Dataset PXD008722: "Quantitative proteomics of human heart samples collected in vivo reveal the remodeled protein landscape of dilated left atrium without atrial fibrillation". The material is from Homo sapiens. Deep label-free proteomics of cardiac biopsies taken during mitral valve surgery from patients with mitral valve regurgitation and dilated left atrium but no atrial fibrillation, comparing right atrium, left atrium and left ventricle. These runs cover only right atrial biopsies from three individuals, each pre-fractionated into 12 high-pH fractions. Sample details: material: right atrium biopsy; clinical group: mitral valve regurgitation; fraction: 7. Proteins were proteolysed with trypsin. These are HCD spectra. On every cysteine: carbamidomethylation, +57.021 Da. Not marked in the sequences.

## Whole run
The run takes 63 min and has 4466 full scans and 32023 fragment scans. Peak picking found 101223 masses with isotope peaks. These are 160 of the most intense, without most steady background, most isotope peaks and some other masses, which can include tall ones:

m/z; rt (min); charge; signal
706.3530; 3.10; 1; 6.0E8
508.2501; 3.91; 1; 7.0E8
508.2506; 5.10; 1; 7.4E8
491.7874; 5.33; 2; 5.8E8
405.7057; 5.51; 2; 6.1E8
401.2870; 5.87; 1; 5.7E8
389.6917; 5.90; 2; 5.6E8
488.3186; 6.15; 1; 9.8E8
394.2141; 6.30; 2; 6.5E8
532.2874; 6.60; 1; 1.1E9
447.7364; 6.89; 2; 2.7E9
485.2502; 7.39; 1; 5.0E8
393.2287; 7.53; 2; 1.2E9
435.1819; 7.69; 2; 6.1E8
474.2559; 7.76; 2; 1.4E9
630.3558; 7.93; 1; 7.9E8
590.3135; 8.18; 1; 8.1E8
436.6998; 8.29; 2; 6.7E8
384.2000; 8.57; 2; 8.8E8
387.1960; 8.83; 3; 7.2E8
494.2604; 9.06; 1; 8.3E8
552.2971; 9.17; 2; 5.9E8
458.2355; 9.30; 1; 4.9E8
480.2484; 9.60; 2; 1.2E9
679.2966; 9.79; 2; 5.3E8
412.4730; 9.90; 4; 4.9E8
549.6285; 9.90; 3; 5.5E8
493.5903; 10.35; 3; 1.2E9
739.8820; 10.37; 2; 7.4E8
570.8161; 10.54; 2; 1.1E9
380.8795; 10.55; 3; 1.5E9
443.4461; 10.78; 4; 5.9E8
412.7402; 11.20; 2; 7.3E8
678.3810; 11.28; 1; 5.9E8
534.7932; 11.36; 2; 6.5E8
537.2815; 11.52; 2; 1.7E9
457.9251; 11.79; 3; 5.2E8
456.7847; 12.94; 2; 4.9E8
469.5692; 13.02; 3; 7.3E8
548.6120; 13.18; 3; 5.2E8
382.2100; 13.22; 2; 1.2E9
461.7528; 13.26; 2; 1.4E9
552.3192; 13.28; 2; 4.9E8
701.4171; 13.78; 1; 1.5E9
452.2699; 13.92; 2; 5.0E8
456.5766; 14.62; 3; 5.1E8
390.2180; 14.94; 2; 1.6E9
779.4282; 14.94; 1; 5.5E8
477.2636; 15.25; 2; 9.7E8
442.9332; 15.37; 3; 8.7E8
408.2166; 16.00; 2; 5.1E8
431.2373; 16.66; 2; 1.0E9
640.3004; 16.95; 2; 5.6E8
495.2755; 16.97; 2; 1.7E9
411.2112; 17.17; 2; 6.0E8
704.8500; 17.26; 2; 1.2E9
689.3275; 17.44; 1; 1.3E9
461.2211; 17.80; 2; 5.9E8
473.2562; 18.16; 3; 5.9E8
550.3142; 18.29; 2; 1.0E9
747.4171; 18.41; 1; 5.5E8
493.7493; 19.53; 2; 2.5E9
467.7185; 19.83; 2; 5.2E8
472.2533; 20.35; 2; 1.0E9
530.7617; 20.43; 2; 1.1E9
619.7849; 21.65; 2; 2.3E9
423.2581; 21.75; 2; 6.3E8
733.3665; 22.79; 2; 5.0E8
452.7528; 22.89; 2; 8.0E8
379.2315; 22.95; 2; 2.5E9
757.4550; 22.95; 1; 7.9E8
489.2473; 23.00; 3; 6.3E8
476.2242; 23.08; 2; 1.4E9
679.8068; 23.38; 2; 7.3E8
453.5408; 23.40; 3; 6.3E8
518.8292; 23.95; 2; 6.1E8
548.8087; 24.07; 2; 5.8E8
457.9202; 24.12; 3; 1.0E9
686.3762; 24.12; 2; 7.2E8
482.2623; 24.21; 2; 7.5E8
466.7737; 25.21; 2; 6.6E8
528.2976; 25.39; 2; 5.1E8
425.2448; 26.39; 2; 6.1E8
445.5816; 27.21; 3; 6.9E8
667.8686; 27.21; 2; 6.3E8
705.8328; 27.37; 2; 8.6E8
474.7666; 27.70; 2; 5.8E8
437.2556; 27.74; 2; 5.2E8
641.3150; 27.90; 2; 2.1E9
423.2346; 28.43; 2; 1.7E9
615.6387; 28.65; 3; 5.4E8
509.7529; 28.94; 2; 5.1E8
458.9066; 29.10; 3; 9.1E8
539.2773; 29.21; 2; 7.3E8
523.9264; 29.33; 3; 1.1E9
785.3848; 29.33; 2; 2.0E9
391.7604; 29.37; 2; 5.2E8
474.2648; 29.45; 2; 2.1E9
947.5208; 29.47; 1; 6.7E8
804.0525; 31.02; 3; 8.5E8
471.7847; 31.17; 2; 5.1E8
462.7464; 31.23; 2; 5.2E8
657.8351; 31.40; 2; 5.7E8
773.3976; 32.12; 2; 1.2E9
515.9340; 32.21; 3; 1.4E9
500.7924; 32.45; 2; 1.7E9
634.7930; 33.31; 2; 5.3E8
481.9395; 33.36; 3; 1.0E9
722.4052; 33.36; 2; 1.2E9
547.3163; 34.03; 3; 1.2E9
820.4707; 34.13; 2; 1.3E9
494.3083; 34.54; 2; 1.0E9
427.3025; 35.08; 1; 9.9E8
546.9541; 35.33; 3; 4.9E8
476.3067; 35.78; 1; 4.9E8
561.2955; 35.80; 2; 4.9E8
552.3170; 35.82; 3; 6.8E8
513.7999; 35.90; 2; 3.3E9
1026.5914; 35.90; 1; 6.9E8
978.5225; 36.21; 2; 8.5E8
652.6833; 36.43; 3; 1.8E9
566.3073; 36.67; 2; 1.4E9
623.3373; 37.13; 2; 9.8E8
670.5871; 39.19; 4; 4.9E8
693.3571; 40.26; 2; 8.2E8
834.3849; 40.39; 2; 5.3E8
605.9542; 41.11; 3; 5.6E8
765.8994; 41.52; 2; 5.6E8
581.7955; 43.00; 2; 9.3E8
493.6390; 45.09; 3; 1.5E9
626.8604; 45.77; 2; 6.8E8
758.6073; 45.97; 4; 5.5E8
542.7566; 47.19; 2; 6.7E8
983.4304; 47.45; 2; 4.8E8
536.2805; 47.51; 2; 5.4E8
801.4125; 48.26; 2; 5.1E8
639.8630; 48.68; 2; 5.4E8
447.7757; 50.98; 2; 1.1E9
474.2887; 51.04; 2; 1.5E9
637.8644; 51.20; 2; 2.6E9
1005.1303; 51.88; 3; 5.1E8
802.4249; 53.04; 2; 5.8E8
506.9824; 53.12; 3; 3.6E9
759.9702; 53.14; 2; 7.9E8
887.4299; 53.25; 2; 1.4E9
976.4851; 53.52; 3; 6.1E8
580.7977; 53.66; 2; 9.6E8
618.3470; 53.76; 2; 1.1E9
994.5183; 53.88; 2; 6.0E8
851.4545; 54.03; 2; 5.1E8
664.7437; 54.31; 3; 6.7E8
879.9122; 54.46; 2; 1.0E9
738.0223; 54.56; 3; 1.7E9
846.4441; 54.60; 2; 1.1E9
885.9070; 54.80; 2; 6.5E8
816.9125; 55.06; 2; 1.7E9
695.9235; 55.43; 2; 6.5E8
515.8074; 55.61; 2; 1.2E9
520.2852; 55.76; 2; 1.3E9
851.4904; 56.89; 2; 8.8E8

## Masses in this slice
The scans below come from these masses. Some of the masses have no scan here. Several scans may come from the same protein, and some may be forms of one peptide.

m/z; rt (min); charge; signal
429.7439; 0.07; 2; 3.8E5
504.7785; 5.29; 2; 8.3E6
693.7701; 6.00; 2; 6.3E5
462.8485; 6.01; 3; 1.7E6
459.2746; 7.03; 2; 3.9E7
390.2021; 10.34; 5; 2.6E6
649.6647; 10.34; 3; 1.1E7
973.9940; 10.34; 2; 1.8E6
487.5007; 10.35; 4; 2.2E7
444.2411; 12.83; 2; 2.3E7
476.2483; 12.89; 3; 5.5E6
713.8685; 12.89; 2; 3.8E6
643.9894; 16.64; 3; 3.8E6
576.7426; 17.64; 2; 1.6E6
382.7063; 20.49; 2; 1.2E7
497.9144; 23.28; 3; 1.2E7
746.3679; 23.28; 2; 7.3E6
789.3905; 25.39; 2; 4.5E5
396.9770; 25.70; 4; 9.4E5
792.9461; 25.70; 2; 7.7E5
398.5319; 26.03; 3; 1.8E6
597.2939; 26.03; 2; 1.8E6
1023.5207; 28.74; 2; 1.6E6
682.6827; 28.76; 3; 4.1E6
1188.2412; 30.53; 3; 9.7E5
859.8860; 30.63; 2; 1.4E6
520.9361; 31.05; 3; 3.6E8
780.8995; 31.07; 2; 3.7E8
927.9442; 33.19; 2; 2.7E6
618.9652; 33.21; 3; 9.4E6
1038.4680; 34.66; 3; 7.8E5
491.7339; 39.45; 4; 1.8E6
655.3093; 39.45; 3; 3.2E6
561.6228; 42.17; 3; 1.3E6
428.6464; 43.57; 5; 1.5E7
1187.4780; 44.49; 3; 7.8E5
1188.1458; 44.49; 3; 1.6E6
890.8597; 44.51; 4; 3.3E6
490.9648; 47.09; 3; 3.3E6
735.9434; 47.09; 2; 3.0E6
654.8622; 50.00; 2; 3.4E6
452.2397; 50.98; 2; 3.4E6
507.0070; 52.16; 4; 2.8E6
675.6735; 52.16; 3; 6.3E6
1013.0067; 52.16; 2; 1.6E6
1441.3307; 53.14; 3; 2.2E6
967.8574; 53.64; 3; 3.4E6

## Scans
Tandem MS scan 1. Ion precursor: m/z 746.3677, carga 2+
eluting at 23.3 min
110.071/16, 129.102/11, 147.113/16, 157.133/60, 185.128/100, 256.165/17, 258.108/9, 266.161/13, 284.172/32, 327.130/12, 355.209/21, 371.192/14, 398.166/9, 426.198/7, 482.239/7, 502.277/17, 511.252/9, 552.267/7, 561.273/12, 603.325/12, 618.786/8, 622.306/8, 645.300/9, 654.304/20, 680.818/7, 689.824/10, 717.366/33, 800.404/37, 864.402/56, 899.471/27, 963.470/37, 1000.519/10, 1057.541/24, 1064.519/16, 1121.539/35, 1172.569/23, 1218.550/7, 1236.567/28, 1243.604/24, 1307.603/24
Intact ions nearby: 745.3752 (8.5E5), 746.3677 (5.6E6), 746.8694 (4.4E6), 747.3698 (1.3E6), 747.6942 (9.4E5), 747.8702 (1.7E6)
Rank 1: LAADGTVM[+15.9949]NTFAHK (confident)
Fragment assignments: 147.113 -> y1, 284.172 -> y2, 355.209 -> y3, 502.277 -> y4, 603.325 -> y5, 717.366 -> y6, 864.402 -> y7, 963.470 -> y8, 482.239 -> y8++, 1064.519 -> y9, 1121.539 -> y10, 561.273 -> y10++, 1236.567 -> y11, 618.786 -> y11++, 1307.603 -> y12, 654.304 -> y12++, 689.824 -> y13++, 185.128 -> b2, 256.165 -> b3, 371.192 -> b4, 129.102 -> y1-H2O, 266.161 -> y2-H2O, 800.404 -> y7-CH4SO, 899.471 -> y8-CH4SO, 1000.519 -> y9-CH4SO, 1057.541 -> y10-CH4SO, 552.267 -> y10-H2O++, 1172.569 -> y11-CH4SO, 1218.550 -> y11-H2O, 1243.604 -> y12-CH4SO, 622.306 -> y12-CH4SO++, 645.300 -> y12-H2O++, 680.818 -> y13-H2O++, 511.252 -> b6-H2O, 157.133 -> a2, 258.108 -> int. AAD, 110.071 -> Imm-H

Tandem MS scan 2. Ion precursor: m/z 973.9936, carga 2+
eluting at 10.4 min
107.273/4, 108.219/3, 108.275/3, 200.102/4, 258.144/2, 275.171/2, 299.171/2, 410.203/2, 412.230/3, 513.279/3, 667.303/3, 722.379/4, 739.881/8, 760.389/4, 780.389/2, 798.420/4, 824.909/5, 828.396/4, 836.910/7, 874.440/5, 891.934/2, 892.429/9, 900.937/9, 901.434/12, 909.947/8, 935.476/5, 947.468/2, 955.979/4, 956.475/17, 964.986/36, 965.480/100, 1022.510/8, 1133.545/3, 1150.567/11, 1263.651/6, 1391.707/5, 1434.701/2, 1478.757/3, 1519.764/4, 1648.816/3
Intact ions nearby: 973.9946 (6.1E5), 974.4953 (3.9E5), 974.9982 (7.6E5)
Rank 1: QAVEQQIQSHRETHQK (confident)
Fragment assignments: 275.171 -> y2, 412.230 -> y3, 513.279 -> y4, 798.420 -> y6, 935.476 -> y7, 1022.510 -> y8, 1150.567 -> y9, 1263.651 -> y10, 1391.707 -> y11, 1519.764 -> y12, 760.389 -> y12++, 1648.816 -> y13, 824.909 -> y13++, 874.440 -> y14++, 200.102 -> b2, 299.171 -> b3, 1434.701 -> b12, 836.910 -> b14++, 900.937 -> b15++, 258.144 -> y2-NH3, 1133.545 -> y9-NH3, 410.203 -> b4-H2O, 667.303 -> b6-NH3, 780.389 -> b7-NH3, 828.396 -> b14-NH3++, 891.934 -> b15-H2O++, 892.429 -> b15-NH3++, 964.986 -> precursor-H2O++, 965.480 -> precursor-NH3++, 901.434 -> b15++ M+1

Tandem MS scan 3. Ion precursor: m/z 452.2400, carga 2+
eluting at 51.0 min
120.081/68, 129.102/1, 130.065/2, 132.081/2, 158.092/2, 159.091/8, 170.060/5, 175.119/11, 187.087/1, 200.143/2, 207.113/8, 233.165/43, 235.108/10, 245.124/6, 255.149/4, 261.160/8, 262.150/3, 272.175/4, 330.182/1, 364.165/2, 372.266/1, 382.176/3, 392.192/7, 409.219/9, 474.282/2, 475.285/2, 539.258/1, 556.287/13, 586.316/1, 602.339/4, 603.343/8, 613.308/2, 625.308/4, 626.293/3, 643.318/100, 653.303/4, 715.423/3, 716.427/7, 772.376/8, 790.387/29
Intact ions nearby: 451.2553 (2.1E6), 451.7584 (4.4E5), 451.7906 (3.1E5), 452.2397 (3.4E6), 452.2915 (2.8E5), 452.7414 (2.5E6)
Rank 1: LFSFFSR (confident)
Fragment assignments: 175.119 -> y1, 262.150 -> y2, 409.219 -> y3, 556.287 -> y4, 643.318 -> y5, 790.387 -> y6, 261.160 -> b2, 158.092 -> y1-NH3, 245.124 -> y2-NH3, 392.192 -> y3-NH3, 539.258 -> y4-NH3, 625.308 -> y5-H2O, 626.293 -> y5-NH3, 772.376 -> y6-H2O, 330.182 -> b3-H2O, 233.165 -> a2, 207.113 -> int. FS-CO, 235.108 -> int. FS, 364.165 -> int. FSF-H2O, 382.176 -> int. FSF, 120.081 -> Imm-F

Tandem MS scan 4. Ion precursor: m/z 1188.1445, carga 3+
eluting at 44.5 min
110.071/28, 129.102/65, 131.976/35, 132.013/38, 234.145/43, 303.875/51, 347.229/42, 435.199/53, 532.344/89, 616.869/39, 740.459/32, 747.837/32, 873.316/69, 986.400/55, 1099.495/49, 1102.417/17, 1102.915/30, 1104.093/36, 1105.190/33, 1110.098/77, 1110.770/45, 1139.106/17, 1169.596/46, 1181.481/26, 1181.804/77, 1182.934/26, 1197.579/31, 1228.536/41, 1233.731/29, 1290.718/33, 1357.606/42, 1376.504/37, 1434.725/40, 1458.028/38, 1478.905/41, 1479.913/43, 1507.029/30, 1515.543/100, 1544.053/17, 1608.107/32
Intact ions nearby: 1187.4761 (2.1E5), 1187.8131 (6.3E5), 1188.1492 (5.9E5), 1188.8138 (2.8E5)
Rank 1: RYDYCDILECEEECMHCSGENYDGKISK picked at isotope +2 (probable)
Fragment assignments: 234.145 -> y2, 347.229 -> y3, 532.344 -> y5, 1197.579 -> y11, 1357.606 -> y12, 747.837 -> y13++, 435.199 -> b3, 873.316 -> b6, 986.400 -> b7, 1099.495 -> b8, 1228.536 -> b9, 1102.417 -> b16++, 129.102 -> y1-H2O, 1181.481 -> precursor-H2O+++, 1181.804 -> precursor-NH3+++, 110.071 -> Imm-H, 1102.915 -> b16++ M+1

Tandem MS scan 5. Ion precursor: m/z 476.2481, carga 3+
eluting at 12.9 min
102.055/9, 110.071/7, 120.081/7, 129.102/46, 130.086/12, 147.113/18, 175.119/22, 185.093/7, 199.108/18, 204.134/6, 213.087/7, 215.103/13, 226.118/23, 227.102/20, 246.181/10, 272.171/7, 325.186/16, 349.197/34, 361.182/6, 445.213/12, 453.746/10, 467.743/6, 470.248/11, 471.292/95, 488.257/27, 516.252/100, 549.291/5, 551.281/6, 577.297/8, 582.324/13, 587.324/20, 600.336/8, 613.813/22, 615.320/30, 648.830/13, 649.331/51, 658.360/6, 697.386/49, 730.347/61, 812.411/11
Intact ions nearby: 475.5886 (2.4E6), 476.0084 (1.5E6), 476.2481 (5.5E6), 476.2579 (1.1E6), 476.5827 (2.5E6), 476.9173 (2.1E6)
Rank 1: NRSSAVDPEPQVK (confident)
Fragment assignments: 147.113 -> y1, 246.181 -> y2, 471.292 -> y4, 600.336 -> y5, 697.386 -> y6, 349.197 -> y6++, 812.411 -> y7, 445.213 -> b4, 516.252 -> b5, 615.320 -> b6, 730.347 -> b7, 129.102 -> y1-H2O, 130.086 -> y1-NH3, 582.324 -> y5-H2O, 488.257 -> a5, 587.324 -> a6, 470.248 -> precursor-H2O+++, 185.093 -> int. DP-CO, 199.108 -> int. PE-CO, 213.087 -> int. DP, 215.103 -> int. VD, 226.118 -> int. PQ, 227.102 -> int. PE, 325.186 -> int. PQV, 551.281 -> int. PEPQV, 102.055 -> Imm-E

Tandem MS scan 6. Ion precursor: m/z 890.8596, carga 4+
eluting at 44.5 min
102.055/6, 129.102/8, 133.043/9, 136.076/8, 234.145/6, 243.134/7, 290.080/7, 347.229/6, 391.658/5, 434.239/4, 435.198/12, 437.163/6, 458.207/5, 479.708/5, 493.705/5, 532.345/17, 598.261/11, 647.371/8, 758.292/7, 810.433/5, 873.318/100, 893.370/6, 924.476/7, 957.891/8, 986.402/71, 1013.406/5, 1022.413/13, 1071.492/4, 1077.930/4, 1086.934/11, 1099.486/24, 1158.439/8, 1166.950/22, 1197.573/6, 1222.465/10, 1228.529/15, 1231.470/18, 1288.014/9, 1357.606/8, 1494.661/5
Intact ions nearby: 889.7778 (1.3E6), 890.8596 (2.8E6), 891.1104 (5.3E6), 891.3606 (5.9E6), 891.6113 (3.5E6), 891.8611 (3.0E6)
Rank 1: RYDYCDILECEEECMHCSGENYDGKISK (confident)
Fragment assignments: 234.145 -> y2, 347.229 -> y3, 532.345 -> y5, 647.371 -> y6, 810.433 -> y7, 924.476 -> y8, 1197.573 -> y11, 1357.606 -> y12, 1494.661 -> y13, 893.370 -> y15++, 957.891 -> y16++, 1022.413 -> y17++, 1086.934 -> y18++, 1166.950 -> y19++, 1231.470 -> y20++, 1288.014 -> y21++, 435.198 -> b3, 598.261 -> b4, 758.292 -> b5, 873.318 -> b6, 437.163 -> b6++, 986.402 -> b7, 493.705 -> b7++, 1099.486 -> b8, 1228.529 -> b9, 129.102 -> y1-H2O, 1013.406 -> y17-H2O++, 1077.930 -> y18-H2O++, 1158.439 -> y19-NH3++, 1222.465 -> y20-H2O++, 1071.492 -> a8, 243.134 -> int. LE, 290.080 -> int. EC, 102.055 -> Imm-E, 133.043 -> Imm-C(cam), 136.076 -> Imm-Y

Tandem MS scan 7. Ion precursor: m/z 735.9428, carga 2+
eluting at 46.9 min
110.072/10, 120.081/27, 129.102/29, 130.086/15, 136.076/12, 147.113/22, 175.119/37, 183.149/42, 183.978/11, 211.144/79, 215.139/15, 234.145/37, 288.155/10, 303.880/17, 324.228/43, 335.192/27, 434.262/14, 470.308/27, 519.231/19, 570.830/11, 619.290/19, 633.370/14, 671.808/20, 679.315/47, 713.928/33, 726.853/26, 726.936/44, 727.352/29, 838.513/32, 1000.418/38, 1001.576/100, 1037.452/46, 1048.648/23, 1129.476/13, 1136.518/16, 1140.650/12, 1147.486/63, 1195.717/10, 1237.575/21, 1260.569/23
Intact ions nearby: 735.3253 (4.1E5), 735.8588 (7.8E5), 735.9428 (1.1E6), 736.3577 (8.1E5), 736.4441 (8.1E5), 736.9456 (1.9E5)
Rank 1: LTVRPSLAPLFTR (confident)
Fragment assignments: 175.119 -> y1, 633.370 -> y5, 1001.576 -> y9, 215.139 -> b2, 470.308 -> b4, 838.513 -> b8, 1048.648 -> b10, 1195.717 -> b11, 1140.650 -> y10-NH3, 570.830 -> y10-NH3++, 726.936 -> precursor-H2O++, 120.081 -> Imm-F

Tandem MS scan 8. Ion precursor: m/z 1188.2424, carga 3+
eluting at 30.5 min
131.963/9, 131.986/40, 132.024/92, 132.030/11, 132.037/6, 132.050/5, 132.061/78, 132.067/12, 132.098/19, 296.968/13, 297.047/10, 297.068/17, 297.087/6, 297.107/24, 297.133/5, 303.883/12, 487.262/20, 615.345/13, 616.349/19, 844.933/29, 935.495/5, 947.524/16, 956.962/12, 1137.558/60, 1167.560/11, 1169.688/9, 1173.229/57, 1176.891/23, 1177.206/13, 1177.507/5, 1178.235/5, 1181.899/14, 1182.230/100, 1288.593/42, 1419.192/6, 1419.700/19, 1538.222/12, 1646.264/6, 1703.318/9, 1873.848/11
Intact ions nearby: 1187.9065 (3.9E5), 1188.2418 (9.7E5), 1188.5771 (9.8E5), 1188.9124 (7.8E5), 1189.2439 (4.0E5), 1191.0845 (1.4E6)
Rank 1: RATTVTGTPCQDWAAQEPHRHSIFTPETNPR picked at isotope +1 (possible)
Fragment assignments: 487.262 -> y4, 844.933 -> y14++, 1137.558 -> y19++, 1703.318 -> y30++, 1288.593 -> b12, 1873.848 -> b17, 1538.222 -> b27++, 1181.899 -> precursor-H2O+++, 1182.230 -> precursor-NH3+++

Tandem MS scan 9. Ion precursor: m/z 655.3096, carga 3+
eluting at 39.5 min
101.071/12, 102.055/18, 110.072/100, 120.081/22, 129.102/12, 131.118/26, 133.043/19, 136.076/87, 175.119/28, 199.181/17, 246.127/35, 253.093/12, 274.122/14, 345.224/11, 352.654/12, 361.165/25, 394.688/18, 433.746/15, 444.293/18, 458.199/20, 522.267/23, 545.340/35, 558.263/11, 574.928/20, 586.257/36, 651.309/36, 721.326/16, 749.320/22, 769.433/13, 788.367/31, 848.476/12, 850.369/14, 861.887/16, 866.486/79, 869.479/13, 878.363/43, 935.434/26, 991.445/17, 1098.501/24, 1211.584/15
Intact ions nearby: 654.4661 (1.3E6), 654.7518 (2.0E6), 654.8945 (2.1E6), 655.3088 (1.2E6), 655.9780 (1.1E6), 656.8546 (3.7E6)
Rank 1: LQHDCVLYFHEAFER (confident)
Fragment assignments: 175.119 -> y1, 522.267 -> y4, 651.309 -> y5, 788.367 -> y6, 394.688 -> y6++, 935.434 -> y7, 1098.501 -> y8, 1211.584 -> y9, 861.887 -> y13++, 574.928 -> y13+++, 253.093 -> int. HD, 101.071 -> Imm-Q, 102.055 -> Imm-E, 110.072 -> Imm-H, 120.081 -> Imm-F, 133.043 -> Imm-C(cam), 136.076 -> Imm-Y

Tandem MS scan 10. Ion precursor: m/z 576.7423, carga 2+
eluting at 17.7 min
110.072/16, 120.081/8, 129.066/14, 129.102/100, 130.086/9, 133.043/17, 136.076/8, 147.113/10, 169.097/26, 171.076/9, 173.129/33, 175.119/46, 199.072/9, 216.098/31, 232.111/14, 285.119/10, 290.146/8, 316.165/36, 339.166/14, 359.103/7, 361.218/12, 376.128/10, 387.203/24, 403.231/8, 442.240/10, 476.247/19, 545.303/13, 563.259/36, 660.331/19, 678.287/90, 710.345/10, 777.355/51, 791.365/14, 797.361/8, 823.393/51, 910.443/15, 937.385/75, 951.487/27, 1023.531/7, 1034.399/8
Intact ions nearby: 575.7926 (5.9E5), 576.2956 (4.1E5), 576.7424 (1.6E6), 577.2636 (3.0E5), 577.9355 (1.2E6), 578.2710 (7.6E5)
Rank 1: TNCVDCLDR (confident)
Fragment assignments: 175.119 -> y1, 290.146 -> y2, 403.231 -> y3, 563.259 -> y4, 678.287 -> y5, 777.355 -> y6, 937.385 -> y7, 216.098 -> b2, 376.128 -> b3, 1034.399 -> y8-NH3, 199.072 -> b2-NH3, 359.103 -> b3-NH3, 133.043 -> Imm-C(cam)

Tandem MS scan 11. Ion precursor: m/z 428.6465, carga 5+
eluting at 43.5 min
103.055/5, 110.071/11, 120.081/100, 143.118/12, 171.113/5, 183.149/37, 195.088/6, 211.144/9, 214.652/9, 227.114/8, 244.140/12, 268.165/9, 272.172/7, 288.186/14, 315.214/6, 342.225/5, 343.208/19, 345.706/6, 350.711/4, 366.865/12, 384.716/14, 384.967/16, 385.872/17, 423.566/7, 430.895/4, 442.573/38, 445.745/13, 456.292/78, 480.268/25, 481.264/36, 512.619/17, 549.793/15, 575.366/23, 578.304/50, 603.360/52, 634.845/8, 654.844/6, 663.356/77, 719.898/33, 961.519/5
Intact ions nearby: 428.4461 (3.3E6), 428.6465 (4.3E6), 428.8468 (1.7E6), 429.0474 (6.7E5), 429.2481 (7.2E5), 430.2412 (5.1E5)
Rank 1: unknown

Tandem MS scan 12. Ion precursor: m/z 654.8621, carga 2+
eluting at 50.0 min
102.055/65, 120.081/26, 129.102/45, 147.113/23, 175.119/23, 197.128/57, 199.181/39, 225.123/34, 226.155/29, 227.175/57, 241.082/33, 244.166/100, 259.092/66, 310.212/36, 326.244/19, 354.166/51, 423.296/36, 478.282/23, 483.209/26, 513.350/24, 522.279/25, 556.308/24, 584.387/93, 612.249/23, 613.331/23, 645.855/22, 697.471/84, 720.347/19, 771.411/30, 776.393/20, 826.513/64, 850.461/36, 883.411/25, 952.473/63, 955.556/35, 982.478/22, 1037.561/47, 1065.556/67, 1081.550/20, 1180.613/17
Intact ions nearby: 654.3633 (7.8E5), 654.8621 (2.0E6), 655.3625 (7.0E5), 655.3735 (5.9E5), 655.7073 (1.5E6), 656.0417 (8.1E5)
Rank 1: [-17.0265]-QLEEEIARLPK (confident)
Fragment assignments: 147.113 -> y1, 244.166 -> y2, 513.350 -> y4, 584.387 -> y5, 697.471 -> y6, 826.513 -> y7, 955.556 -> y8, 478.282 -> y8++, 225.123 -> b2, 354.166 -> b3, 483.209 -> b4, 612.249 -> b5, 952.473 -> b8, 1065.556 -> b9, 129.102 -> y1-H2O, 226.155 -> y2-H2O, 197.128 -> a2, 1037.561 -> a9, 645.855 -> precursor-H2O++, 241.082 -> int. EE-H2O, 259.092 -> int. EE, 102.055 -> Imm-E

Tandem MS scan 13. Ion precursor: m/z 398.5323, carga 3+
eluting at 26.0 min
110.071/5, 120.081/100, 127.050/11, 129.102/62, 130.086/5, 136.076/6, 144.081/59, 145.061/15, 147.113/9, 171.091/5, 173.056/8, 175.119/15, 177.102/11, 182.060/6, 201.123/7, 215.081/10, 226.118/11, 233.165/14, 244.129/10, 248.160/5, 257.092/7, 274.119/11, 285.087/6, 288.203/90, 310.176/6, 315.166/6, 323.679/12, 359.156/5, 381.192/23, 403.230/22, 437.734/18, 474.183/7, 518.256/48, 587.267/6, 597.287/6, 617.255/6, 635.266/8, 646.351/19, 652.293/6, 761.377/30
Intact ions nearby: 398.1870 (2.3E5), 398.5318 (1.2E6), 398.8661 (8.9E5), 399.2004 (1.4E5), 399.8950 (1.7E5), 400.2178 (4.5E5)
Rank 1: DGFIDKN[+0.9840]DLR (confident)
Fragment assignments: 175.119 -> y1, 288.203 -> y2, 403.230 -> y3, 518.256 -> y4, 646.351 -> y5, 323.679 -> y5++, 761.377 -> y6, 381.192 -> y6++, 437.734 -> y7++, 173.056 -> b2, 315.166 -> y5-NH3++, 145.061 -> a2, 244.129 -> int. DK, 359.156 -> int. DKN[+0.9840], 474.183 -> int. DKN[+0.9840]D, 120.081 -> Imm-F

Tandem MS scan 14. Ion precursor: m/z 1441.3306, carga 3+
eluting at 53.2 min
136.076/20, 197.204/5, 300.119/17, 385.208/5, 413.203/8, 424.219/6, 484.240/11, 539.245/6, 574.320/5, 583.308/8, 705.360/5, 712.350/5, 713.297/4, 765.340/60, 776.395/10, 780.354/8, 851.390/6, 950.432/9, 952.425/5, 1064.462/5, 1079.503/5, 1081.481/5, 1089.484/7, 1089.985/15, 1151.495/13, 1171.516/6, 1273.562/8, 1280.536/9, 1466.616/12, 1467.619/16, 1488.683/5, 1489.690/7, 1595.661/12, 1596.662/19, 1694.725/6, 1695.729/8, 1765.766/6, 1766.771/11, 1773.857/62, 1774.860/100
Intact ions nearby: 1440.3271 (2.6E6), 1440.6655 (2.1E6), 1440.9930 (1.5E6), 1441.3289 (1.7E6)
Rank 1: EEMTKNQVSLTCLVKGFYPSDISVEWESNGQPEN[+0.9840]NYK (probable)
Fragment assignments: 424.219 -> y3, 539.245 -> y4, 765.340 -> y6, 1064.462 -> y9, 1151.495 -> y10, 1280.536 -> y11, 1466.616 -> y12, 1595.661 -> y13, 1694.725 -> y14, 300.119 -> int. PSD, 413.203 -> int. PSDI, 136.076 -> Imm-Y, 1467.619 -> y12 M+1, 1596.662 -> y13 M+1, 1695.729 -> y14 M+1

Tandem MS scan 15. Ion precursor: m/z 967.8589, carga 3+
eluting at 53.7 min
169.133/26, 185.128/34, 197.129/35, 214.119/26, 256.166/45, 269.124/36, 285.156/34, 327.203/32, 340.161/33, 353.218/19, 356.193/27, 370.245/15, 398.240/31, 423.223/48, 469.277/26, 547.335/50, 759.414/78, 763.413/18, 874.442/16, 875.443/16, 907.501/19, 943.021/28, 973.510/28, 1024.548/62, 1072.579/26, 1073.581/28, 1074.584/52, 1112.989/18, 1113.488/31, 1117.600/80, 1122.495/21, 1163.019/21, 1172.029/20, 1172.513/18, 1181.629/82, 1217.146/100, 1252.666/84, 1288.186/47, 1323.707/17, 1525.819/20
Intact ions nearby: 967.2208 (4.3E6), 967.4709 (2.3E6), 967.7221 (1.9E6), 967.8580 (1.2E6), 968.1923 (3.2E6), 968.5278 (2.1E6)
Rank 1: unknown

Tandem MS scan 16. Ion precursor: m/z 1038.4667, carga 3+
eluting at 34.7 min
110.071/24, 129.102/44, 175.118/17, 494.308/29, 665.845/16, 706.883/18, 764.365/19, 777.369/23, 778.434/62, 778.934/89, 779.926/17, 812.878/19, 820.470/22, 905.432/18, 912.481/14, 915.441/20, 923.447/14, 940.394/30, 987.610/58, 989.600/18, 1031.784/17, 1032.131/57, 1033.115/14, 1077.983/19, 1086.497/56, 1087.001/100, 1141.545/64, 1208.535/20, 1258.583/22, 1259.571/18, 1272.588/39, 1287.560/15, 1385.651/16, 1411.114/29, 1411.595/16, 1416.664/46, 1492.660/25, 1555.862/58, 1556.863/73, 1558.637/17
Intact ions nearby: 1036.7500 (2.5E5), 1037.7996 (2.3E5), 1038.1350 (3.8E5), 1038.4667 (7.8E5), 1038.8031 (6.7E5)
Rank 1: KYCSGTGWPSFSEAHGTSGSDESHTGILR picked at isotope +2 (probable)
Fragment assignments: 175.118 -> y1, 912.481 -> y8, 1258.583 -> y12, 1416.664 -> y14, 777.369 -> y15++, 812.878 -> y16++, 1086.497 -> y21++, 940.394 -> b8, 1558.637 -> b14, 1077.983 -> y21-NH3++, 1031.784 -> precursor-H2O+++, 1032.131 -> precursor-NH3+++, 110.071 -> Imm-H, 1087.001 -> y21++ M+1

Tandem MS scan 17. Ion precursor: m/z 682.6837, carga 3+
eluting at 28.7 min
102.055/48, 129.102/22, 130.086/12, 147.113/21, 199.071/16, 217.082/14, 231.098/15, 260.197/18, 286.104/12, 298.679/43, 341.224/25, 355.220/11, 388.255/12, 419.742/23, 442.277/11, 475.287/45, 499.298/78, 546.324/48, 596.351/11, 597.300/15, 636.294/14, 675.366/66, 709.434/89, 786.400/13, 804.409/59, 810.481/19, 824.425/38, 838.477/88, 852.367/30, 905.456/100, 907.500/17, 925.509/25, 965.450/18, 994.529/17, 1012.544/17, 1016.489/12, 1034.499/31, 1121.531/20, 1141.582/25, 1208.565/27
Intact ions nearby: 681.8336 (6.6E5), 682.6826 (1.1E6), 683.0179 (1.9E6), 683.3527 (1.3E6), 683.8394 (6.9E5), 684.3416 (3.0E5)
Rank 1: LRTAGPLESSETEEASQLK (confident)
Fragment assignments: 147.113 -> y1, 260.197 -> y2, 388.255 -> y3, 475.287 -> y4, 546.324 -> y5, 675.366 -> y6, 804.409 -> y7, 905.456 -> y8, 1034.499 -> y9, 1121.531 -> y10, 1208.565 -> y11, 442.277 -> b4, 499.298 -> b5, 596.351 -> b6, 298.679 -> b6++, 709.434 -> b7, 355.220 -> b7++, 838.477 -> b8, 419.742 -> b8++, 925.509 -> b9, 1012.544 -> b10, 1141.582 -> b11, 129.102 -> y1-H2O, 130.086 -> y1-NH3, 786.400 -> y7-H2O, 1016.489 -> y9-H2O, 907.500 -> b9-H2O, 994.529 -> b10-H2O, 810.481 -> a8, 199.071 -> int. ES-H2O, 217.082 -> int. ES, 231.098 -> int. ET, 102.055 -> Imm-E
Likely interfering peptide: LRDPDINPCLSESDASTR (3+), giving 597.300 -> b5, 636.294 -> y6, 824.425 -> b7, 852.367 -> y8, 965.450 -> y9

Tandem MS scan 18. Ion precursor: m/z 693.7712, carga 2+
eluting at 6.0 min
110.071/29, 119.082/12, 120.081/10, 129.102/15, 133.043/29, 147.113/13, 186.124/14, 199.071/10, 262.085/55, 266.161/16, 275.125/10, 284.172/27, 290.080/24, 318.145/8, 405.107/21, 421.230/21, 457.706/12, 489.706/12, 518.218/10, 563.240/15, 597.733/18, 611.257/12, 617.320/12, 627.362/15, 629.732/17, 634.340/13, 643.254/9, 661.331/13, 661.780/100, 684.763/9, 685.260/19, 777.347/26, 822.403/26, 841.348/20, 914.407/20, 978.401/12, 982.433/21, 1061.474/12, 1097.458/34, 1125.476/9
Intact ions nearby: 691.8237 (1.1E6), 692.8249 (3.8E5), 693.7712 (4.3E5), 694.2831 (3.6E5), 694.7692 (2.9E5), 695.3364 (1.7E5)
Rank 1: CEDCGMNVHHK (confident)
Fragment assignments: 147.113 -> y1, 284.172 -> y2, 421.230 -> y3, 634.340 -> y5, 822.403 -> y7, 982.433 -> y8, 1097.458 -> y9, 290.080 -> b2, 405.107 -> b3, 129.102 -> y1-H2O, 266.161 -> y2-H2O, 617.320 -> y5-NH3, 133.043 -> a1, 262.085 -> a2, 684.763 -> precursor-H2O++, 685.260 -> precursor-NH3++, 275.125 -> int. HH, 110.071 -> Imm-H

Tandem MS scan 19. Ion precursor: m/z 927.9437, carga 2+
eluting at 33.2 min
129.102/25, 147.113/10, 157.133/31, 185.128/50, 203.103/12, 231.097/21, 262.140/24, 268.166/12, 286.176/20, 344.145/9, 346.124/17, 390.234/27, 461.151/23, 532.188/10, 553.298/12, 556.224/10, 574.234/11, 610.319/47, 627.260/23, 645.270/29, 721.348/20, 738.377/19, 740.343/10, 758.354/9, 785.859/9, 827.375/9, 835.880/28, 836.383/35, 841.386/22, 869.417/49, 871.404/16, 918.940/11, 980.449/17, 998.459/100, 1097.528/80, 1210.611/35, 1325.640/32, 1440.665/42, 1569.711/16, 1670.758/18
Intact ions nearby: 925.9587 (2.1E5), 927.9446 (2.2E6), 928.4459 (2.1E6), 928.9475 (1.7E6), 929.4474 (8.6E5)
Rank 1: IATEDDLVEMQGYKDK (confident)
Fragment assignments: 147.113 -> y1, 262.140 -> y2, 390.234 -> y3, 553.298 -> y4, 610.319 -> y5, 738.377 -> y6, 869.417 -> y7, 998.459 -> y8, 1097.528 -> y9, 1210.611 -> y10, 1325.640 -> y11, 1440.665 -> y12, 1569.711 -> y13, 1670.758 -> y14, 835.880 -> y14++, 871.404 -> y15++, 185.128 -> b2, 286.176 -> b3, 645.270 -> b6, 758.354 -> b7, 129.102 -> y1-H2O, 721.348 -> y6-NH3, 980.449 -> y8-H2O, 827.375 -> y14-NH3++, 268.166 -> b3-H2O, 627.260 -> b6-H2O, 740.343 -> b7-H2O, 157.133 -> a2, 918.940 -> precursor-H2O++, 203.103 -> int. TE-CO, 231.097 -> int. TE, 344.145 -> int. DDL, 346.124 -> int. TED, 461.151 -> int. TEDD, 836.383 -> y14++ M+1

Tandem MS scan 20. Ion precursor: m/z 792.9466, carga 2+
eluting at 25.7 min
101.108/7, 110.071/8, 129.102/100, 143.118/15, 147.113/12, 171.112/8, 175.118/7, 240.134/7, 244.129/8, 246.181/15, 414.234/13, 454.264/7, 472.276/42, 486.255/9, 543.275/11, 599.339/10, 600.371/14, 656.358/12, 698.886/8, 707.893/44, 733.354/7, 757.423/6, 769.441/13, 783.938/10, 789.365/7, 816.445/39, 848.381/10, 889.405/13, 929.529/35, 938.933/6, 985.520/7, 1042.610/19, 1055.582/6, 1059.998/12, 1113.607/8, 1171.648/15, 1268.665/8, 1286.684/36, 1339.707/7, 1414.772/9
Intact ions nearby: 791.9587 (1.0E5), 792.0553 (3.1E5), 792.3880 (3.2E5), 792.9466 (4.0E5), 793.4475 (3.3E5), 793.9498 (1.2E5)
Rank 1: AVKDELLSEKPEVK (confident)
Fragment assignments: 147.113 -> y1, 246.181 -> y2, 472.276 -> y4, 600.371 -> y5, 816.445 -> y7, 929.529 -> y8, 1042.610 -> y9, 1171.648 -> y10, 1286.684 -> y11, 1414.772 -> y12, 707.893 -> y12++, 757.423 -> y13++, 171.112 -> b2, 414.234 -> b4, 543.275 -> b5, 656.358 -> b6, 769.441 -> b7, 985.520 -> b9, 1113.607 -> b10, 1339.707 -> b12, 129.102 -> y1-H2O, 454.264 -> y4-H2O, 1268.665 -> y11-H2O, 698.886 -> y12-H2O++, 143.118 -> a2, 783.938 -> precursor-H2O++, 244.129 -> int. KD, 486.255 -> int. KDEL, 101.108 -> Imm-K

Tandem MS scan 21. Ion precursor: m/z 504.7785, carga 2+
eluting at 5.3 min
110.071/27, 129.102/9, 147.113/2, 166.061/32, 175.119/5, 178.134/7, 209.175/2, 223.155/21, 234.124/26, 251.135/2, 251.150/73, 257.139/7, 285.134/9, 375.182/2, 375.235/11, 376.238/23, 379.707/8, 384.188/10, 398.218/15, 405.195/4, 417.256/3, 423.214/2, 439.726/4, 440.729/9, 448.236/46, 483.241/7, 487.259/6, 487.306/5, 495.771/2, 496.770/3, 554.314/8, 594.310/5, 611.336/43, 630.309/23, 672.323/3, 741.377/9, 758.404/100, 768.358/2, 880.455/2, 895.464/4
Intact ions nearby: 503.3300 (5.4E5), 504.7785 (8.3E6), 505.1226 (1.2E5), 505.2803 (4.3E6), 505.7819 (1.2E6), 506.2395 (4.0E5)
Rank 1: LHFGHNRK (confident)
Fragment assignments: 147.113 -> y1, 417.256 -> y3, 554.314 -> y4, 611.336 -> y5, 758.404 -> y6, 379.707 -> y6++, 895.464 -> y7, 448.236 -> y7++, 251.150 -> b2, 398.218 -> b3, 129.102 -> y1-H2O, 594.310 -> y5-NH3, 741.377 -> y6-NH3, 439.726 -> y7-NH3++, 423.214 -> b7-NH3++, 223.155 -> a2, 495.771 -> precursor-H2O++, 257.139 -> int. HF-CO, 285.134 -> int. HF, 110.071 -> Imm-H

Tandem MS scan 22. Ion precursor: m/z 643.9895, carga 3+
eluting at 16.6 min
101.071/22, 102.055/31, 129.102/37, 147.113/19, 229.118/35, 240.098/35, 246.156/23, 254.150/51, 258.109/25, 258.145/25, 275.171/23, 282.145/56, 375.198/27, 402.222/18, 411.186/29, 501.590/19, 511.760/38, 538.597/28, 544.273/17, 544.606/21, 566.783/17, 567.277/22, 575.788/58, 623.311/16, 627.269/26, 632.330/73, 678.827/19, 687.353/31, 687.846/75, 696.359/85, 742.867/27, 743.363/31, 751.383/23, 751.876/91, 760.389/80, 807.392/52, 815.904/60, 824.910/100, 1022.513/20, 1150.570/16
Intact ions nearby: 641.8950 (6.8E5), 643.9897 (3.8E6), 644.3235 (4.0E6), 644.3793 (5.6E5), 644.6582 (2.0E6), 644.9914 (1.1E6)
Against scan 2, this peptide measures about 17.03 Da lighter. The peaks in common include scan 2's y2, y8, y9, y12++ and y13++. Moved by the same mass: that scan's b3 to 282.145.
Rank 1: [-17.0265]-QAVEQQIQSHRETHQK (confident)
Fragment assignments: 147.113 -> y1, 275.171 -> y2, 1022.513 -> y8, 511.760 -> y8++, 1150.570 -> y9, 575.788 -> y9++, 632.330 -> y10++, 696.359 -> y11++, 760.389 -> y12++, 824.910 -> y13++, 282.145 -> b3, 411.186 -> b4, 129.102 -> y1-H2O, 258.145 -> y2-NH3, 567.277 -> y9-NH3++, 687.353 -> y11-H2O++, 687.846 -> y11-NH3++, 751.383 -> y12-H2O++, 751.876 -> y12-NH3++, 815.904 -> y13-H2O++, 254.150 -> a3, 229.118 -> int. VE, 240.098 -> int. EQ-H2O, 258.109 -> int. EQ, 101.071 -> Imm-Q, 102.055 -> Imm-E

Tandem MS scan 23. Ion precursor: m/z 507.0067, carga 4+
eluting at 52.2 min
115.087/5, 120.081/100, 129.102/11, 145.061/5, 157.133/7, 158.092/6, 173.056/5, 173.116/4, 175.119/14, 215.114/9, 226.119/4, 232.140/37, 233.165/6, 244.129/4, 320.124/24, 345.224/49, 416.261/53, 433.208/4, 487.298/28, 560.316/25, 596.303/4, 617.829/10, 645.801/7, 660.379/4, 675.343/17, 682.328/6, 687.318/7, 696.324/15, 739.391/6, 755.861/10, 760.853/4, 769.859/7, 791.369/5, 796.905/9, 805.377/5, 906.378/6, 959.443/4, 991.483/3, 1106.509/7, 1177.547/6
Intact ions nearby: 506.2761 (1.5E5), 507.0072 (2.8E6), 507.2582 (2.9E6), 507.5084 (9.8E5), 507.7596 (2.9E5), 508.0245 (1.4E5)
Against scan 13, the neutral mass is about 831.42 Da heavier. Recurring here: that scan's b2 and y1. Shifted by that mass, divided by the ion's charge: scan 13's y5++ to 739.391 (y13++ here), y6++ to 796.905 (y14++ here).
Rank 1: DGFIDKN[+0.9840]DLRDTFAALGR (confident)
Fragment assignments: 175.119 -> y1, 232.140 -> y2, 345.224 -> y3, 173.116 -> y3++, 416.261 -> y4, 487.298 -> y5, 560.316 -> y10++, 617.829 -> y11++, 675.343 -> y12++, 739.391 -> y13++, 796.905 -> y14++, 173.056 -> b2, 320.124 -> b3, 433.208 -> b4, 906.378 -> b8, 645.801 -> b11++, 696.324 -> b12++, 769.859 -> b13++, 805.377 -> b14++, 158.092 -> y1-NH3, 215.114 -> y2-NH3, 687.318 -> b12-H2O++, 760.853 -> b13-H2O++, 145.061 -> a2, 244.129 -> int. DK, 120.081 -> Imm-F

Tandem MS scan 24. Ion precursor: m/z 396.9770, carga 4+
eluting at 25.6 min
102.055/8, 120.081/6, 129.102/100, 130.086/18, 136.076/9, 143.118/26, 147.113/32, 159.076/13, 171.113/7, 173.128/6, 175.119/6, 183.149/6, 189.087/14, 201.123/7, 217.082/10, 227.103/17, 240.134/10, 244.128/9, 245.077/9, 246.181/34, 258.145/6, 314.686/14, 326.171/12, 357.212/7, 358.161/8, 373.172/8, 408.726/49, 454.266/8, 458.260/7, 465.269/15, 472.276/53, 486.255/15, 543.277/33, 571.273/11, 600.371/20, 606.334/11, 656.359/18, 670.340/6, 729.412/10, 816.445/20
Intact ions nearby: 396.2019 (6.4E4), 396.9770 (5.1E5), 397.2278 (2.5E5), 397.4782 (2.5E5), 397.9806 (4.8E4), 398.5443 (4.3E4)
The same neutral mass as scan 20, in a different charge state and at about the same time. The peaks in common include that scan's b2, b5, b6, y1, y2, y4, y5 and y7.
Rank 1: AVKDELLSEKPEVK (confident)
Fragment assignments: 147.113 -> y1, 246.181 -> y2, 472.276 -> y4, 600.371 -> y5, 729.412 -> y6, 816.445 -> y7, 408.726 -> y7++, 465.269 -> y8++, 171.113 -> b2, 543.277 -> b5, 656.359 -> b6, 129.102 -> y1-H2O, 130.086 -> y1-NH3, 357.212 -> y3-H2O, 454.266 -> y4-H2O, 143.118 -> a2, 173.128 -> int. LS-CO, 189.087 -> int. SE-CO, 201.123 -> int. LS, 217.082 -> int. SE, 227.103 -> int. PE, 240.134 -> int. EK-H2O, 244.128 -> int. KD, 245.077 -> int. DE, 258.145 -> int. EK, 326.171 -> int. PEV, 358.161 -> int. DEL, 373.172 -> int. KDE, 458.260 -> int. LSEK, 486.255 -> int. KDEL, 102.055 -> Imm-E

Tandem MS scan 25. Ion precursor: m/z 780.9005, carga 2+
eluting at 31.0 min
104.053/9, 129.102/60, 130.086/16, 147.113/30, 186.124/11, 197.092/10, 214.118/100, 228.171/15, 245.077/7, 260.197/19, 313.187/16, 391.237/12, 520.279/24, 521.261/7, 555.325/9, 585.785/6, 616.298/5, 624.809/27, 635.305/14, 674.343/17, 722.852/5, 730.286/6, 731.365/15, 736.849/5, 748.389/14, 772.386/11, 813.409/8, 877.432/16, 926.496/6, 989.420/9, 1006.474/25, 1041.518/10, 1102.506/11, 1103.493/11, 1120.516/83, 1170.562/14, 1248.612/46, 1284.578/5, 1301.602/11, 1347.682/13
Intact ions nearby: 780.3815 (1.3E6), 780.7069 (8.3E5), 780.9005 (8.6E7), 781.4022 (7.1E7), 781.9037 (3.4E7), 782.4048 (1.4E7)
Rank 1: VNVKNEEIDEMIK (confident)
Fragment assignments: 147.113 -> y1, 260.197 -> y2, 391.237 -> y3, 520.279 -> y4, 635.305 -> y5, 748.389 -> y6, 877.432 -> y7, 1006.474 -> y8, 1120.516 -> y9, 1248.612 -> y10, 624.809 -> y10++, 1347.682 -> y11, 674.343 -> y11++, 731.365 -> y12++, 214.118 -> b2, 313.187 -> b3, 555.325 -> b5, 813.409 -> b7, 926.496 -> b8, 1041.518 -> b9, 521.261 -> b9++, 1170.562 -> b10, 585.785 -> b10++, 1301.602 -> b11, 129.102 -> y1-H2O, 130.086 -> y1-NH3, 1102.506 -> y9-H2O, 1103.493 -> y9-NH3, 616.298 -> y10-NH3++, 722.852 -> y12-NH3++, 197.092 -> b2-NH3, 1284.578 -> b11-NH3, 186.124 -> a2, 772.386 -> precursor-NH3++, 228.171 -> int. VK, 245.077 -> int. DE, 104.053 -> Imm-M

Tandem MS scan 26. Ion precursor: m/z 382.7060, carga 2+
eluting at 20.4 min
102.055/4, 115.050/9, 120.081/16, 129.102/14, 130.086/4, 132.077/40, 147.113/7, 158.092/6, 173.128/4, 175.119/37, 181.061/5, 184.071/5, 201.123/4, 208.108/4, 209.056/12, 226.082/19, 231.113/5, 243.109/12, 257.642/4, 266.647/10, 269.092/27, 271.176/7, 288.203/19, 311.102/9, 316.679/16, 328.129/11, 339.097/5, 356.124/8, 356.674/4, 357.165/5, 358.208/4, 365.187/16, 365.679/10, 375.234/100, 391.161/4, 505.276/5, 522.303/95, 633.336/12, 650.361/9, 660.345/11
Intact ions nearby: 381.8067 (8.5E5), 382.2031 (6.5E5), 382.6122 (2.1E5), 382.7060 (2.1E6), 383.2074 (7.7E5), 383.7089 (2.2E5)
Rank 1: GANFVTR (unlikely)
Fragment assignments: 175.119 -> y1, 375.234 -> y3, 522.303 -> y4, 243.109 -> b3, 158.092 -> y1-NH3, 358.208 -> y3-NH3, 505.276 -> y4-NH3, 226.082 -> b3-NH3, 173.128 -> int. VT-CO, 201.123 -> int. VT, 120.081 -> Imm-F

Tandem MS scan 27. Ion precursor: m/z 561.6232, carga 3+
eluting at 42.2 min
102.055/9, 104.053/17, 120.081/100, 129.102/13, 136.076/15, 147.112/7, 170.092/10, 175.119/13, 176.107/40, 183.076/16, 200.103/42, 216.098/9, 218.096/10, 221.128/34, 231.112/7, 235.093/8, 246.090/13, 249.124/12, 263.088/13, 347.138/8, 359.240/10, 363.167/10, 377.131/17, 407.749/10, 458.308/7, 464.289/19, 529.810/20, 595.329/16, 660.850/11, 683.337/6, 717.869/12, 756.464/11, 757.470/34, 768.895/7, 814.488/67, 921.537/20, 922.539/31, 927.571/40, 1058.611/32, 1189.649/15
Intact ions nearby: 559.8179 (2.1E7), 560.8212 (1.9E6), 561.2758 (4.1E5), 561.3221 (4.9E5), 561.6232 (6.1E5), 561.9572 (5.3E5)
Rank 1: FTNMMMIGGNKVLAR (confident)
Fragment assignments: 175.119 -> y1, 359.240 -> y3, 458.308 -> y4, 757.470 -> y7, 814.488 -> y8, 407.749 -> y8++, 927.571 -> y9, 464.289 -> y9++, 1058.611 -> y10, 529.810 -> y10++, 1189.649 -> y11, 595.329 -> y11++, 660.850 -> y12++, 717.869 -> y13++, 249.124 -> b2, 363.167 -> b3, 231.112 -> b2-H2O, 221.128 -> a2, 216.098 -> int. TN, 218.096 -> int. NM-CO, 235.093 -> int. MM-CO, 246.090 -> int. NM, 263.088 -> int. MM, 347.138 -> int. TNM, 377.131 -> int. NMM, 104.053 -> Imm-M, 120.081 -> Imm-F

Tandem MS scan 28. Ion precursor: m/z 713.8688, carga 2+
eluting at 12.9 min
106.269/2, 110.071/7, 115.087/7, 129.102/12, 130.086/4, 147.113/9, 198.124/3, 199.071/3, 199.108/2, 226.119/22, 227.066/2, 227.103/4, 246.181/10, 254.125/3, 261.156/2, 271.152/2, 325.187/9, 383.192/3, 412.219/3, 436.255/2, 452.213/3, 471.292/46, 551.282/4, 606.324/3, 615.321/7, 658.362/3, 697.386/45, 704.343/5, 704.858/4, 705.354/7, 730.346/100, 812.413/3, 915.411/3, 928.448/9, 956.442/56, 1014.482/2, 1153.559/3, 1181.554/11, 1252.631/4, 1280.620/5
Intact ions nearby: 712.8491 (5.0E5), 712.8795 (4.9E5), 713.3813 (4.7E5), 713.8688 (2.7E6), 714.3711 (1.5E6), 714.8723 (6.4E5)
Same neutral mass as scan 5, at another charge and at about the same time. Shared peaks include that scan's b6, b7, y1, y2, y4, y6 and y7.
Rank 1: NRSSAVDPEPQVK (confident)
Fragment assignments: 147.113 -> y1, 246.181 -> y2, 471.292 -> y4, 697.386 -> y6, 812.413 -> y7, 271.152 -> b2, 615.321 -> b6, 730.346 -> b7, 956.442 -> b9, 1181.554 -> b11, 1280.620 -> b12, 129.102 -> y1-H2O, 130.086 -> y1-NH3, 254.125 -> b2-NH3, 928.448 -> a9, 1153.559 -> a11, 1252.631 -> a12, 704.858 -> precursor-H2O++, 705.354 -> precursor-NH3++, 198.124 -> int. PQ-CO, 199.108 -> int. PE-CO, 226.119 -> int. PQ, 227.103 -> int. PE, 325.187 -> int. PQV, 383.192 -> int. AVDP, 452.213 -> int. PEPQ, 551.282 -> int. PEPQV

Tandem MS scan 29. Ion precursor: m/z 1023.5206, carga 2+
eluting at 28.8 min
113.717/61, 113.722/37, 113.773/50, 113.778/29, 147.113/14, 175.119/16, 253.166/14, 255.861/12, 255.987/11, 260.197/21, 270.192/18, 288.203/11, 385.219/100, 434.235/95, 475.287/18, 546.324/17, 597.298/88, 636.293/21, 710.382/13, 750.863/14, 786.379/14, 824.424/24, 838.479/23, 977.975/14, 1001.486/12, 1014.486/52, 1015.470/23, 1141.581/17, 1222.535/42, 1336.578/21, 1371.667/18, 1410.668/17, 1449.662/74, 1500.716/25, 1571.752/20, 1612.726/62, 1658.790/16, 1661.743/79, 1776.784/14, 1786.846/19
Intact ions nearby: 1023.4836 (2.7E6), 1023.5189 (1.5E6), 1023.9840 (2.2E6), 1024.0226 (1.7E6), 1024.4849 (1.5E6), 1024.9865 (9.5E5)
The same neutral mass as scan 17, in a different charge state and at about the same time. The peaks in common include scan 17's b8, b11, y1, y2, y4 and y5.
Rank 1: LRTAGPLESSETEEASQLK (confident)
Fragment assignments: 147.113 -> y1, 260.197 -> y2, 475.287 -> y4, 546.324 -> y5, 270.192 -> b2, 838.479 -> b8, 1141.581 -> b11, 1371.667 -> b13, 1500.716 -> b14, 750.863 -> b14++, 1571.752 -> b15, 786.379 -> b15++, 1658.790 -> b16, 1786.846 -> b17, 253.166 -> b2-NH3
Likely interfering peptide: LRDPDINPCLSESDASTR (2+), giving 175.119 -> y1, 385.219 -> b3, 434.235 -> y4, 597.298 -> b5, 636.293 -> y6, 710.382 -> b6, 824.424 -> b7, 1222.535 -> y11, 1336.578 -> y12, 1410.668 -> b12, 1449.662 -> y13, 1612.726 -> b14, 1661.743 -> y15

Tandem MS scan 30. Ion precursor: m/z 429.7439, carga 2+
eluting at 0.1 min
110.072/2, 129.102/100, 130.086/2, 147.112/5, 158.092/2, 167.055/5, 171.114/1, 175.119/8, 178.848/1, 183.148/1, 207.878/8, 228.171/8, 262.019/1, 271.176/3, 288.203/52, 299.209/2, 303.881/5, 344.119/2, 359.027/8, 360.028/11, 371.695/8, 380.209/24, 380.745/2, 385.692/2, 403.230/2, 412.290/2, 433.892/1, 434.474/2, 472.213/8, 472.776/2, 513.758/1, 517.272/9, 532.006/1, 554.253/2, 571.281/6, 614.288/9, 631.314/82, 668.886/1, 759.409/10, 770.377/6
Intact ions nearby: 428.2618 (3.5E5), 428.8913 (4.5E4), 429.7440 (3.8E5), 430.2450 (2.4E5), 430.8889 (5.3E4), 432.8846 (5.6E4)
Rank 1: VKNNDLR (confident)
Fragment assignments: 175.119 -> y1, 288.203 -> y2, 403.230 -> y3, 517.272 -> y4, 631.314 -> y5, 759.409 -> y6, 380.209 -> y6++, 228.171 -> b2, 571.281 -> b5, 158.092 -> y1-NH3, 271.176 -> y2-NH3, 614.288 -> y5-NH3, 371.695 -> y6-NH3++, 554.253 -> b5-NH3, 344.119 -> int. NND, 472.213 -> int. KNND

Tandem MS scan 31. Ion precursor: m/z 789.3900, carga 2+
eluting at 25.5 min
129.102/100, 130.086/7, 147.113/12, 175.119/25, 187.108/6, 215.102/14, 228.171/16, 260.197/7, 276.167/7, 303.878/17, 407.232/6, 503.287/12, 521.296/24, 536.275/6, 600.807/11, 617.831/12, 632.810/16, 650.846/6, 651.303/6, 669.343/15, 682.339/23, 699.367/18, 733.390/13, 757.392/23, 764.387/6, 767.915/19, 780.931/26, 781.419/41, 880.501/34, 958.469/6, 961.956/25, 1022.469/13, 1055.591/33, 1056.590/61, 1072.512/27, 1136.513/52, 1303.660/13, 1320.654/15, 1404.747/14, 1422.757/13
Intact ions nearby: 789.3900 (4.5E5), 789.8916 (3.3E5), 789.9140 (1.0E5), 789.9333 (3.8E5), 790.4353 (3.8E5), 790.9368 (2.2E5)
Rank 1: VN[+0.9840]VKNEEIDEM[+15.9949]IK (confident)
Fragment assignments: 147.113 -> y1, 260.197 -> y2, 407.232 -> y3, 536.275 -> y4, 651.303 -> y5, 764.387 -> y6, 1022.469 -> y8, 1136.513 -> y9, 632.810 -> y10++, 682.339 -> y11++, 215.102 -> b2, 129.102 -> y1-H2O, 130.086 -> y1-NH3, 958.469 -> y8-CH4SO, 1072.512 -> y9-CH4SO, 600.807 -> y10-CH4SO++, 187.108 -> a2, 757.392 -> precursor-CH4SO++

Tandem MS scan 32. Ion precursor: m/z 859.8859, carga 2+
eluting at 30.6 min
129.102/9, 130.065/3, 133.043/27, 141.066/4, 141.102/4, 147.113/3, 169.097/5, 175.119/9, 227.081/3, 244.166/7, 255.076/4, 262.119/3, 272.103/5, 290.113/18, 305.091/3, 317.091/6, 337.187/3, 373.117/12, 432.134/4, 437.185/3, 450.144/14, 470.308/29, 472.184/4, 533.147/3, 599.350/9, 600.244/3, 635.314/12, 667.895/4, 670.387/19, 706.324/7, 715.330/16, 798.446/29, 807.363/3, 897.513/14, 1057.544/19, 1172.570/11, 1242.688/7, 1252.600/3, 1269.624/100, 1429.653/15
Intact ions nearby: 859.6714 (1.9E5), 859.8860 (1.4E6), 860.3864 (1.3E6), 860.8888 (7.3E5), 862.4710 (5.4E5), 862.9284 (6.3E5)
Rank 1: SW[+15.9949]CPDCVQAEPVVR (likely)
Fragment assignments: 175.119 -> y1, 470.308 -> y4, 599.350 -> y5, 670.387 -> y6, 798.446 -> y7, 897.513 -> y8, 1057.544 -> y9, 1172.570 -> y10, 1269.624 -> y11, 635.314 -> y11++, 1429.653 -> y12, 715.330 -> y12++, 290.113 -> b2, 450.144 -> b3, 1252.600 -> y11-NH3, 706.324 -> y12-H2O++, 807.363 -> y13-H2O++, 272.103 -> b2-H2O, 432.134 -> b3-H2O, 262.119 -> a2, 373.117 -> int. CPD, 472.184 -> int. PDCV, 533.147 -> int. CPDC, 600.244 -> int. PDCVQ, 133.043 -> Imm-C(cam)

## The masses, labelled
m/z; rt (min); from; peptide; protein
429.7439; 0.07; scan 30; VKNNDLR; RRBP1
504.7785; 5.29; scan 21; LHFGHNRK; SLC25A12
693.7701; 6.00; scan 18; CEDCGMNVHHK; PRKCD
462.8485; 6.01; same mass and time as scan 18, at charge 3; CEDCGMNVHHK; PRKCD
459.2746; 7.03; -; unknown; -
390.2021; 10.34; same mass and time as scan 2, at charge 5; QAVEQQIQSHRETHQK; KIF5B
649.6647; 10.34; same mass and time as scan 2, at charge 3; QAVEQQIQSHRETHQK; KIF5B
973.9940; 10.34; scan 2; QAVEQQIQSHRETHQK; KIF5B
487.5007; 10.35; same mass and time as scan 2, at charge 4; QAVEQQIQSHRETHQK; KIF5B
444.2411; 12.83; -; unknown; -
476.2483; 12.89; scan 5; NRSSAVDPEPQVK; HP1BP3
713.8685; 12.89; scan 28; NRSSAVDPEPQVK; HP1BP3
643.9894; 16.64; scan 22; [-17.0265]-QAVEQQIQSHRETHQK; KIF5B
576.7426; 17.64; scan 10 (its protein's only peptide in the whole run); TNCVDCLDR; FIG4 (rests on one peptide)
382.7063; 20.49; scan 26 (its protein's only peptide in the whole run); GANFVTR (only a guess); GMDS, if the peptide is right (rests on one peptide)
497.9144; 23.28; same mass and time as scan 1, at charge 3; LAADGTVM[+15.9949]NTFAHK; HSPB7
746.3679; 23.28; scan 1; LAADGTVM[+15.9949]NTFAHK; HSPB7
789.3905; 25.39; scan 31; VN[+0.9840]VKNEEIDEM[+15.9949]IK; MYL2
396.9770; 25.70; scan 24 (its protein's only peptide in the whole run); AVKDELLSEKPEVK; NFIA (rests on one peptide)
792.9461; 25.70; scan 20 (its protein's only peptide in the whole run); AVKDELLSEKPEVK; NFIA (rests on one peptide)
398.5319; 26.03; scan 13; DGFIDKN[+0.9840]DLR; MYL2
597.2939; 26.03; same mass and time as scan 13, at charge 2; DGFIDKN[+0.9840]DLR; MYL2
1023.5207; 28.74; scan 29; LRTAGPLESSETEEASQLK; RRBP1
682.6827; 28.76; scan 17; LRTAGPLESSETEEASQLK; RRBP1
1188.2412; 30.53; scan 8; RATTVTGTPCQDWAAQEPHRHSIFTPETNPR picked at isotope +1 (uncertain); PLG, if the peptide is right
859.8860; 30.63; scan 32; SW[+15.9949]CPDCVQAEPVVR (uncertain); TXNDC17, if the peptide is right
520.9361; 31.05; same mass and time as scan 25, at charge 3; VNVKNEEIDEMIK; MYL2
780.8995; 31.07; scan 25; VNVKNEEIDEMIK; MYL2
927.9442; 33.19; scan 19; IATEDDLVEMQGYKDK; MFN1
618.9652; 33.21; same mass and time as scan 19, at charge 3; IATEDDLVEMQGYKDK; MFN1
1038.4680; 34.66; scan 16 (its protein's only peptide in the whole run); KYCSGTGWPSFSEAHGTSGSDESHTGILR picked at isotope +2; MSRB2 (rests on one peptide)
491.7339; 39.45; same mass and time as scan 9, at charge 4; LQHDCVLYFHEAFER; SPEG
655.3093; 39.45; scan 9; LQHDCVLYFHEAFER; SPEG
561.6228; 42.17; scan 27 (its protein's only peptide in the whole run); FTNMMMIGGNKVLAR; MRPS7 (rests on one peptide)
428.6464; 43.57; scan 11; unknown; -
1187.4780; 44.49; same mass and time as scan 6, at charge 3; RYDYCDILECEEECMHCSGENYDGKISK; PLG
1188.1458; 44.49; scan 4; RYDYCDILECEEECMHCSGENYDGKISK picked at isotope +2; PLG
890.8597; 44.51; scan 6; RYDYCDILECEEECMHCSGENYDGKISK; PLG
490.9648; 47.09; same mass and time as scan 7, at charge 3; LTVRPSLAPLFTR; SPEG
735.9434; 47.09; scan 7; LTVRPSLAPLFTR; SPEG
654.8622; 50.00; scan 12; [-17.0265]-QLEEEIARLPK; MFN1
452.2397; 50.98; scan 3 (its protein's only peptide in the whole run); LFSFFSR; RILPL1 (rests on one peptide)
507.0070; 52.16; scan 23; DGFIDKN[+0.9840]DLRDTFAALGR; MYL2
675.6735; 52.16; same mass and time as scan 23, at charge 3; DGFIDKN[+0.9840]DLRDTFAALGR; MYL2
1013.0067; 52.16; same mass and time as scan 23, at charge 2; DGFIDKN[+0.9840]DLRDTFAALGR; MYL2
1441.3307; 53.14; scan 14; EEMTKNQVSLTCLVKGFYPSDISVEWESNGQPEN[+0.9840]NYK; IGHG2
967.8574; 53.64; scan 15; unknown; -

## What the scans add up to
- Scans 7 and 9: 2 peptides of Striated muscle preferentially expressed protein kinase (SPEG, Q15772). These scans cover residues 1056-1068 and 1652-1666 of its 3267 residues.
- Scans 12 and 19: 2 peptides of Mitofusin-1 (MFN1, Q8IWA4). These scans cover residues 48-63 and 690-700 of its 741 residues.
- Scans 13, 23, 25 and 31: 3 peptides of Myosin regulatory light chain 2, ventricular/cardiac muscle isoform (MYL2, P10916). These scans cover residues 41-71 of its 166 residues.
- Scans 17, 29 and 30: 2 peptides of Ribosome-binding protein 1 (RRBP1, Q9P2E9). These scans cover residues 1015-1021 and 1332-1350 of its 1410 residues.